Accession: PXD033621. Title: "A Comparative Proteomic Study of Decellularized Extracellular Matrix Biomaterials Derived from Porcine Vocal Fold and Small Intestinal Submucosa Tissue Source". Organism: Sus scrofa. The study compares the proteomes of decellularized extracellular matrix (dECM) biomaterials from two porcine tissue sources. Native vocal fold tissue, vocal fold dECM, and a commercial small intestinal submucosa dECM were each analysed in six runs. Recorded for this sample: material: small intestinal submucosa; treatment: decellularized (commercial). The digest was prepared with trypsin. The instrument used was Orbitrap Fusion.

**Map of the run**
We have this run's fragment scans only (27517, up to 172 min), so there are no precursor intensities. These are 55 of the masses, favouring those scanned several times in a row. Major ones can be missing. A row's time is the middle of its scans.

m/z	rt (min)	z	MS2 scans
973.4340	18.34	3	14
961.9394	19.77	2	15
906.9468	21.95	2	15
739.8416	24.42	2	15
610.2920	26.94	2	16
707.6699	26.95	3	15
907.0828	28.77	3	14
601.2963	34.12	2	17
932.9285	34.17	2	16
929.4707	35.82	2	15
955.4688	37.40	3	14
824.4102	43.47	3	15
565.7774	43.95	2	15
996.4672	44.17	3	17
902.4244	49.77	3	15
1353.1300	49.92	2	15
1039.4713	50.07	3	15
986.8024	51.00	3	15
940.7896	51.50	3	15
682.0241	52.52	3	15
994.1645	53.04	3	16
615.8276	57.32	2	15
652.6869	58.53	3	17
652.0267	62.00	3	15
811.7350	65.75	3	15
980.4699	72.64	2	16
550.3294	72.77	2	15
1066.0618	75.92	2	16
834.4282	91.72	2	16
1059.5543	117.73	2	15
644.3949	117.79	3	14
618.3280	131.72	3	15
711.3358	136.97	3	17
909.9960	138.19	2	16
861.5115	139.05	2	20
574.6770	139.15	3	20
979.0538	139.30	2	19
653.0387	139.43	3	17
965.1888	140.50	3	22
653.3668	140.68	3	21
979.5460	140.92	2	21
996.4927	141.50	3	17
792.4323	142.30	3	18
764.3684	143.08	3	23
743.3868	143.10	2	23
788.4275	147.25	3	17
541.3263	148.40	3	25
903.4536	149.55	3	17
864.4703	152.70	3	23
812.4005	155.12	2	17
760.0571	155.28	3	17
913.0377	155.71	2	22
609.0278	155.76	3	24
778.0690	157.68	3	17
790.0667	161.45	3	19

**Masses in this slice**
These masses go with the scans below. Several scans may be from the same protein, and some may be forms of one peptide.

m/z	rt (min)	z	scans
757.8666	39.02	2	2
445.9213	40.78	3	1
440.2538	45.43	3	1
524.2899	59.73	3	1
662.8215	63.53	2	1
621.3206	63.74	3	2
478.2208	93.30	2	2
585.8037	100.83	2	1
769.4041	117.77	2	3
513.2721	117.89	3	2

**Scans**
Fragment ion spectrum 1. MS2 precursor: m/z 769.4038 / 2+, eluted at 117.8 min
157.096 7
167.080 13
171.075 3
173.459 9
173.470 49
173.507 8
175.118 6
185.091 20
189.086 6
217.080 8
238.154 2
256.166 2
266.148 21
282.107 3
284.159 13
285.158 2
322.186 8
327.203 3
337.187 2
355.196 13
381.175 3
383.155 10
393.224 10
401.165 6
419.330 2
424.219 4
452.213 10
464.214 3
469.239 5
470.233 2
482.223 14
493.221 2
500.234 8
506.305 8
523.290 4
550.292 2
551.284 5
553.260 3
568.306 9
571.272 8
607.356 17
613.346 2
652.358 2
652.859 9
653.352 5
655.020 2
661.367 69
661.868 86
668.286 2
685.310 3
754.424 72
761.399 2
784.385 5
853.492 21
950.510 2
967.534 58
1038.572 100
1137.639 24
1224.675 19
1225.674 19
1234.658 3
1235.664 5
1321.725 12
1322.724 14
What each peak is:
y(1) +R 175.118
y(2) +F 322.186
y(3) +A 393.224
y(4) +L 506.305
y(5) +T 607.356
y(6) +F 754.424
y(7) +V 853.492
y(8) +N 967.534
y(9) +A 1038.572
y(10) +V 1137.639
y(11) +S 1224.675
y(12) +P 1321.725
y(12)(2+) 661.367
b(2) +TD 217.080
b(4) +PS 401.165
b(5) +V 500.234
b(6) +A 571.272
b(7) +N 685.310
b(8) +V 784.385
y(8)-NH3 950.510
y(12)-H2O(2+) 652.358
b(4)-H2O 383.155
b(5)-H2O 482.223
b(6)-H2O 553.260
b(7)-NH3 668.286
a(2) 189.086
internal PS-CO 157.096
internal PS-H2O 167.080
internal PS 185.091
internal PSV-H2O 266.148
internal PSV 284.159
internal PSVA 355.196
internal PSVAN 469.239
internal PSVANV 568.306
y(12)(2+) isotope 661.868
y(11) isotope 1225.674
y(12) isotope 1322.724
Proposed sequence: TDPSVANVFTLAFR
Estimated confidence: 99%
Other possibilities: none
Source protein: Lactoperoxidase (A0A8D0TYJ4)

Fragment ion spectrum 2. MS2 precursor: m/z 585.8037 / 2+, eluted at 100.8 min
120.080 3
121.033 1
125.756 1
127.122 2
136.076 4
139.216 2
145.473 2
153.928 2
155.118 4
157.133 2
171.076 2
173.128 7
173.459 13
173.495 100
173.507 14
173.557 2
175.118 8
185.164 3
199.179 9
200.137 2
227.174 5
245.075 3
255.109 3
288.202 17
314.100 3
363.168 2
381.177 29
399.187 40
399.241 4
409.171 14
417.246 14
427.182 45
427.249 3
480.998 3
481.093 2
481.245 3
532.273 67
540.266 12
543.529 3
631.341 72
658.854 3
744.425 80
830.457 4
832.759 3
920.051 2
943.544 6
What each peak is:
y(1) +R 175.118
y(2) +L 288.202
y(3) +E 417.246
y(4) +D 532.273
y(5) +V 631.341
y(6) +L 744.425
b(3) +(-17.03)-QDS 314.100
b(4) +I 427.182
b(5) +L 540.266
b(4)-H2O 409.171
a(4) 399.187
internal IL-CO 199.179
internal IL 227.174
internal DE 245.075
Proposed sequence: (-17.03)-QDSILVDELR
Estimated confidence: 99%
Other possibilities: none
Source protein: Lactoperoxidase (A0A8D0TYJ4)

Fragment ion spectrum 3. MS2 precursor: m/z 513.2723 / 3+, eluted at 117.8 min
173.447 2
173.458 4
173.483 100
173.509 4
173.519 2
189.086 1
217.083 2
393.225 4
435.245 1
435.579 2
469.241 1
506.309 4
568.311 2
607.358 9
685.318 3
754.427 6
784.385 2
The same neutral mass as scan 1, in a different charge state and at about the same time. Recurring here: scan 1's b(2), b(7), b(8), y(3), y(4), y(5) and y(6).
What each peak is:
y(3) +AFR 393.225
y(4) +L 506.309
y(5) +T 607.358
y(6) +F 754.427
b(2) +TD 217.083
b(7) 685.318
b(8) +V 784.385
a(2) 189.086
internal PSVAN 469.241
internal PSVANV 568.311
Proposed sequence: TDPSVANVFTLAFR
Estimated confidence: 90%
Other possibilities: none
Source protein: Lactoperoxidase (A0A8D0TYJ4)

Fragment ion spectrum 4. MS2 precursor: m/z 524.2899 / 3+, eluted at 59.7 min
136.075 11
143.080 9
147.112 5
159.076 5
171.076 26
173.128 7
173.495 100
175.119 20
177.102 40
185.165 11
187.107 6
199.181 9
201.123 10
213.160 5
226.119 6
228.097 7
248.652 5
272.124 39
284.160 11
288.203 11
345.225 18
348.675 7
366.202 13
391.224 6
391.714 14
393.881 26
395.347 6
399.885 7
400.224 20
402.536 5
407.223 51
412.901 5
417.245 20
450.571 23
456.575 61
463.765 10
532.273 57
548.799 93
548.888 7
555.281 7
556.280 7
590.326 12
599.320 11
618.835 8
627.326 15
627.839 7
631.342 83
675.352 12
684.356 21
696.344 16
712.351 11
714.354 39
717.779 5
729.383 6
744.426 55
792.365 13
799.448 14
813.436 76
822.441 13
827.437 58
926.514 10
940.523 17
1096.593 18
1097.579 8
Compared with scan 2, this peptide measures about 400.26 Da heavier. Shared peaks include scan 2's y(1), y(2), y(3), y(4), y(5) and y(6). Shifted by that mass: scan 2's b(3) to 714.354 (b(6) here), b(4) to 827.437 (b(7) here), b(5) to 940.523 (b(8) here).
What each peak is:
y(1) +R 175.119
y(2) +L 288.203
y(3) +E 417.245
y(4) +D 532.273
y(5) +V 631.342
y(6) +L 744.426
y(12)(2+) 729.383
b(5) 627.326
b(6) +S 714.354
b(7) +I 827.437
b(8) +L 940.523
y(3)-NH3 400.224
y(8)-H2O(2+) 463.765
b(6)-H2O 696.344
b(6)-H2O(2+) 348.675
a(7) 799.448
Proposed sequence: LNRQDSILVDELR
Estimated confidence: 99%
Other possibilities: none
Source protein: Lactoperoxidase (A0A8D0TYJ4)

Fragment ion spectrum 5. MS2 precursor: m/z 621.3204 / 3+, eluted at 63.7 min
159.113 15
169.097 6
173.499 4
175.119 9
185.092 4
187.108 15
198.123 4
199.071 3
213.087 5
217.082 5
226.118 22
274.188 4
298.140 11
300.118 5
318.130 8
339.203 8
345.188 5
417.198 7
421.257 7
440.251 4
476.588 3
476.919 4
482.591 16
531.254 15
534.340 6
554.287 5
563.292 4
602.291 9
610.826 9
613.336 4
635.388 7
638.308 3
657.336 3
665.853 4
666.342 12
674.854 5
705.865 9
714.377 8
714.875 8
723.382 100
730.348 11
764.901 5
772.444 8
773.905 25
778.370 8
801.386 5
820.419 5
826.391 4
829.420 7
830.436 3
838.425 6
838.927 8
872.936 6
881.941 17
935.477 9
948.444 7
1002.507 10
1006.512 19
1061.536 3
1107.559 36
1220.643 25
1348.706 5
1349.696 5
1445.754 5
What each peak is:
y(1) +R 175.119
y(2) +V 274.188
y(3) +F 421.257
y(4) +L 534.340
y(5) +T 635.388
y(6) +H 772.444
y(7) +M(+31.99) 935.477
y(8) +A 1006.512
y(9) +T 1107.559
y(9)(2+) 554.287
y(10) +L 1220.643
y(10)(2+) 610.826
y(11) +Q 1348.706
y(11)(2+) 674.854
y(12) +P 1445.754
y(12)(2+) 723.382
y(13)(2+) +T 773.905
y(14)(2+) +E 838.425
y(15)(2+) +S 881.941
b(2) +VS 187.108
b(4) +ET 417.198
y(11)-H2O(2+) 665.853
y(11)-NH3(2+) 666.342
y(12)-H2O(2+) 714.377
y(12)-NH3(2+) 714.875
y(13)-H2O(2+) 764.901
y(14)-H2O(2+) 829.420
y(15)-H2O(2+) 872.936
b(2)-H2O 169.097
b(3)-H2O 298.140
a(2) 159.113
internal PQ-CO 198.123
internal SE-H2O 199.071
internal SE 217.082
internal PQ 226.118
internal SET-H2O 300.118
internal SET 318.130
internal PQL 339.203
internal TPQL 440.251
y(14)(2+) isotope 838.927
Proposed sequence: VSETPQLTAM(+31.99)HTLFVR
Estimated confidence: 90%
Other possibilities: none
Source protein: Lactoperoxidase (A0A8D0TYJ4)

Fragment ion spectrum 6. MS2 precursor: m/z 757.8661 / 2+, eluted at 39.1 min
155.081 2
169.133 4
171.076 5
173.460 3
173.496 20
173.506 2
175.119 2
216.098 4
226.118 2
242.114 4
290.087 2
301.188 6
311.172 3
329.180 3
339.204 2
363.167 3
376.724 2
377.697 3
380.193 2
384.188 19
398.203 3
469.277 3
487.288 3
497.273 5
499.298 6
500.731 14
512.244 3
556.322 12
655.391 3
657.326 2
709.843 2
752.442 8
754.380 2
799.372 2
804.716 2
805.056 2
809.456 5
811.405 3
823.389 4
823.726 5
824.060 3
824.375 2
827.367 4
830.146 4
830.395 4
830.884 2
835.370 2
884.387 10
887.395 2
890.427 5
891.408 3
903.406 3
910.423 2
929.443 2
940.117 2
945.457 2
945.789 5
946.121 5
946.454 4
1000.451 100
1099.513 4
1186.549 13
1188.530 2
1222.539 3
What each peak is:
y(1) +R 175.119
y(8) 830.395
y(9) +G 887.395
y(10) +P(+15.99) 1000.451
y(10)(2+) 500.731
b(3) +SAG 216.098
b(4) +I 329.180
b(10) 929.443
b(12) +GP(+15.99) 1099.513
b(13) +S 1186.549
y(5)-NH3 512.244
b(4)-H2O 311.172
b(5)-H2O 398.203
b(6)-H2O 497.273
a(4) 301.188
internal GP 155.081
internal P(+15.99)G 171.076
internal SGP 242.114
Proposed sequence: SAGISVP(+15.99)GPM(+15.99)GP(+15.99)SGPR
Estimated confidence: 25%
Other possibilities: SAGISVP(+15.99)GPM(+15.99)GPSGP(+15.99)R (prob. 25%); SAGISVP(+15.99)GP(+15.99)MGPSGP(+15.99)R (prob. 10%); SAGISVP(+15.99)GP(+15.99)MGP(+15.99)SGPR (prob. 10%)
Source protein: Collagen type I alpha 1 chain (COL1A1, A0A8D1NJM6), if the peptide is right

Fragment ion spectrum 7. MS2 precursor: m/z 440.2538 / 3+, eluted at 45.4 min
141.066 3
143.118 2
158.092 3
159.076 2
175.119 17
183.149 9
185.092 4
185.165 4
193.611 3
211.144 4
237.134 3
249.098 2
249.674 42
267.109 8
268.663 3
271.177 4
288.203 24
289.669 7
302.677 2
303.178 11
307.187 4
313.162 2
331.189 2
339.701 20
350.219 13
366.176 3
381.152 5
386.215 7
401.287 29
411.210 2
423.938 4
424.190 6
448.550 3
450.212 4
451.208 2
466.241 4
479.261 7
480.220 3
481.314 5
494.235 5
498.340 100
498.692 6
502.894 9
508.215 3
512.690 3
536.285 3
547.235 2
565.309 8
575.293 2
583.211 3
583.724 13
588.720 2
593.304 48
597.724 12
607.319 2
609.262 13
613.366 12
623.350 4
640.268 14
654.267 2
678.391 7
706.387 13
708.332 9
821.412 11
What each peak is:
y(1) +R 175.119
y(2) +L 288.203
y(3) +I 401.287
y(4) +P 498.340
y(4)(2+) 249.674
y(5) +D 613.366
y(5)(2+) 307.187
b(3) +IVH 350.219
b(4) +E 479.261
b(5) +G 536.285
b(6) +G 593.304
b(7) +I 706.387
b(8) +D 821.412
b(8)(2+) 411.210
y(1)-NH3 158.092
y(2)-NH3 271.177
y(4)-NH3 481.314
b(6)-H2O 575.293
a(2) 185.165
a(6) 565.309
a(7) 678.391
internal PI-CO 183.149
internal PI 211.144
internal VH 237.134
internal HE-H2O 249.098
internal HE 267.109
internal VHE 366.176
internal HEGG 381.152
Proposed sequence: IVHEGGIDPILR
Estimated confidence: 99%
Other possibilities: none
Source protein: Lactoperoxidase (A0A8D0TYJ4)

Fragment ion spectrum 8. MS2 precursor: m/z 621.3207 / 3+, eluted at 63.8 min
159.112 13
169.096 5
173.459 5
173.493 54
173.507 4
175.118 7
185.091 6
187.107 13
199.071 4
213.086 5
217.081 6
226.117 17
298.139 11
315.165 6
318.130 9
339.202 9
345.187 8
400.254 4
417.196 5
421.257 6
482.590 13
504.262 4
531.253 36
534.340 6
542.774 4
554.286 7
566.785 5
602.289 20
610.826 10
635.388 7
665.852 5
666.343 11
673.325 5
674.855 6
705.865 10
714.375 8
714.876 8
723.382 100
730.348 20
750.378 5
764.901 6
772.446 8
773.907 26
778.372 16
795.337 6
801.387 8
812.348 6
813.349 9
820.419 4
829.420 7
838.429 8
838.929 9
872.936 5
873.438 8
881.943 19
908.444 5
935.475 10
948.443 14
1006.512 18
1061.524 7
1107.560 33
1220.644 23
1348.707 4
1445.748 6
The same precursor as scan 5 and at about the same time. Shared peaks include that scan's y(10)(2+), y(11), y(11)(2+), y(12), y(12)(2+), y(13)(2+), y(14)(2+) and y(15)(2+).
What each peak is:
y(1) +R 175.118
y(3) +FV 421.257
y(4) +L 534.340
y(5) +T 635.388
y(6) +H 772.446
y(7) +M(+31.99) 935.475
y(8) +A 1006.512
y(9) +T 1107.560
y(9)(2+) 554.286
y(10) +L 1220.644
y(10)(2+) 610.826
y(11) +Q 1348.707
y(11)(2+) 674.855
y(12) +P 1445.748
y(12)(2+) 723.382
y(13)(2+) +T 773.907
y(14)(2+) +E 838.429
y(15)(2+) +S 881.943
b(2) +VS 187.107
b(4) +ET 417.196
y(11)-H2O(2+) 665.852
y(11)-NH3(2+) 666.343
y(12)-H2O(2+) 714.375
y(13)-H2O(2+) 764.901
y(14)-H2O(2+) 829.420
y(15)-H2O(2+) 872.936
b(2)-H2O 169.096
b(3)-H2O 298.139
a(2) 159.112
internal SE-H2O 199.071
internal SE 217.081
internal PQ 226.117
internal SET 318.130
internal PQL 339.202
y(12)-H2O(2+) isotope 714.876
y(14)(2+) isotope 838.929
y(15)-H2O(2+) isotope 873.438
Proposed sequence: VSETPQLTAM(+31.99)HTLFVR
Estimated confidence: 90%
Other possibilities: none
Source protein: Lactoperoxidase (A0A8D0TYJ4)

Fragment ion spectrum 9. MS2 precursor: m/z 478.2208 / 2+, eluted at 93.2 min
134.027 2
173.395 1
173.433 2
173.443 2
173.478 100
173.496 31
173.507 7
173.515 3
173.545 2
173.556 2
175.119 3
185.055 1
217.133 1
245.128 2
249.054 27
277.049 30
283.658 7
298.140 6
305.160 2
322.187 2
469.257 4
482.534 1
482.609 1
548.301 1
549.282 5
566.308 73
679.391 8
What each peak is:
y(1) +R 175.119
y(2) +F 322.187
y(3) +F 469.257
y(4) +P 566.308
y(4)(2+) 283.658
y(5) +I 679.391
b(2) +DC(+58.01) 277.049
y(2)-NH3 305.160
y(4)-H2O 548.301
y(4)-NH3 549.282
a(2) 249.054
internal PF-CO 217.133
internal PF 245.128
Proposed sequence: DC(+58.01)IPFFR
Estimated confidence: 99%
Other possibilities: none
Source protein: Lactoperoxidase (A0A8D0TYJ4)

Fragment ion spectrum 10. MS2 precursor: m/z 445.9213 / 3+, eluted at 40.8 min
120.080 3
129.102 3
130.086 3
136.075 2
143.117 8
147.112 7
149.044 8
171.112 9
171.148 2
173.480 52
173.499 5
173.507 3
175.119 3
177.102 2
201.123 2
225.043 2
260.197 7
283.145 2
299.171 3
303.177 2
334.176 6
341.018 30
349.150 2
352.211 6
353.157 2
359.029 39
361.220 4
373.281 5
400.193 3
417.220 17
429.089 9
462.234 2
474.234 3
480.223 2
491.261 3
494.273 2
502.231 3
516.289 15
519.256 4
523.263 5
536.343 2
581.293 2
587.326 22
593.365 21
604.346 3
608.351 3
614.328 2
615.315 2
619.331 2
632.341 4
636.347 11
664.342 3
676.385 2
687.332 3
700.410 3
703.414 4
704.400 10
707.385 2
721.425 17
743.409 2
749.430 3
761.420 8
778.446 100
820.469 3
What each peak is:
y(1) +R 175.119
y(2) +Q 303.177
y(3) +N 417.220
y(4) +V 516.289
y(5) +A 587.326
y(6) +L 700.410
b(3) +TNH 353.157
b(5) +LG 523.263
b(6) +L 636.347
b(7) +L 749.430
b(8) +A 820.469
y(3)-NH3 400.193
a(6) 608.351
Proposed sequence: TNHLGLLAVNQR
Estimated confidence: 99%
Other possibilities: none
Source protein: Lactoperoxidase (A0A8D0TYJ4)
Probable co-eluting peptide: IGQGYLIK/2 at m/z 446.27, with y(1) 147.112, b(2) 171.112, y(2) 260.197, b(3) 299.171, y(3) 373.281, b(5) 519.256, y(4) 536.343, y(5) 593.365, b(6) 632.341, y(6) 721.425, y(7) 778.446

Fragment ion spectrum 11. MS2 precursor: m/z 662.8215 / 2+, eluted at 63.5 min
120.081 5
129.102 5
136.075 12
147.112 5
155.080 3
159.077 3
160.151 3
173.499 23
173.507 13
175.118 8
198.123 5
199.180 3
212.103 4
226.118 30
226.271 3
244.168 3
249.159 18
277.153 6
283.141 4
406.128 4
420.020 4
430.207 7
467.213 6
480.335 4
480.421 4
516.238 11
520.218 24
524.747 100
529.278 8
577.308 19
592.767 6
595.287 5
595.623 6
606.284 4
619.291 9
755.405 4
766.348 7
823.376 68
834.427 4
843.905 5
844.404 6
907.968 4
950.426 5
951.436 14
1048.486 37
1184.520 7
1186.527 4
What each peak is:
y(1) +R 175.118
y(4) +PC(+58.01)S 520.218
y(5) +V 619.291
y(6) +F 766.348
y(7) +G 823.376
y(8) +Q 951.436
y(9) +P 1048.486
y(9)(2+) 524.747
y(10)(2+) +Y 606.284
b(2) +IY 277.153
y(8)-H2O(2+) 467.213
y(9)-NH3(2+) 516.238
a(2) 249.159
internal PQ-CO 198.123
internal PQ 226.118
internal PQG 283.141
internal PQGF 430.207
internal PQGFV 529.278
Imm-F 120.081
Imm-Y 136.075
Proposed sequence: IYPQGFVPC(+58.01)SR
Estimated confidence: 99%
Other possibilities: none
Source protein: Lactoperoxidase (A0A8D0TYJ4)

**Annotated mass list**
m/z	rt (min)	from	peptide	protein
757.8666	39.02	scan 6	SAGISVP(+15.99)GPM(+15.99)GP(+15.99)SGPR (only a guess)	COL1A1, if the peptide is right
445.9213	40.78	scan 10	TNHLGLLAVNQR	Lactoperoxidase (A0A8D0TYJ4)
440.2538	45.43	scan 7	IVHEGGIDPILR	Lactoperoxidase (A0A8D0TYJ4)
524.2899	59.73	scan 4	LNRQDSILVDELR	Lactoperoxidase (A0A8D0TYJ4)
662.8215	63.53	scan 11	IYPQGFVPC(+58.01)SR	Lactoperoxidase (A0A8D0TYJ4)
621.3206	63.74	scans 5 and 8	VSETPQLTAM(+31.99)HTLFVR	Lactoperoxidase (A0A8D0TYJ4)
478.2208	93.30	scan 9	DC(+58.01)IPFFR	Lactoperoxidase (A0A8D0TYJ4)
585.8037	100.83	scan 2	(-17.03)-QDSILVDELR	Lactoperoxidase (A0A8D0TYJ4)
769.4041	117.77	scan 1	TDPSVANVFTLAFR	Lactoperoxidase (A0A8D0TYJ4)
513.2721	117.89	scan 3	TDPSVANVFTLAFR	Lactoperoxidase (A0A8D0TYJ4)

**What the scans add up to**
- Scans 1, 2, 3, 4, 5, 7, 8, 9, 10 and 11: 8 peptides of Lactoperoxidase (A0A8D0TYJ4). These scans cover residues 281-287, 322-333, 371-386, 451-464, 502-513, 522-534 and 686-696 of its 708 residues.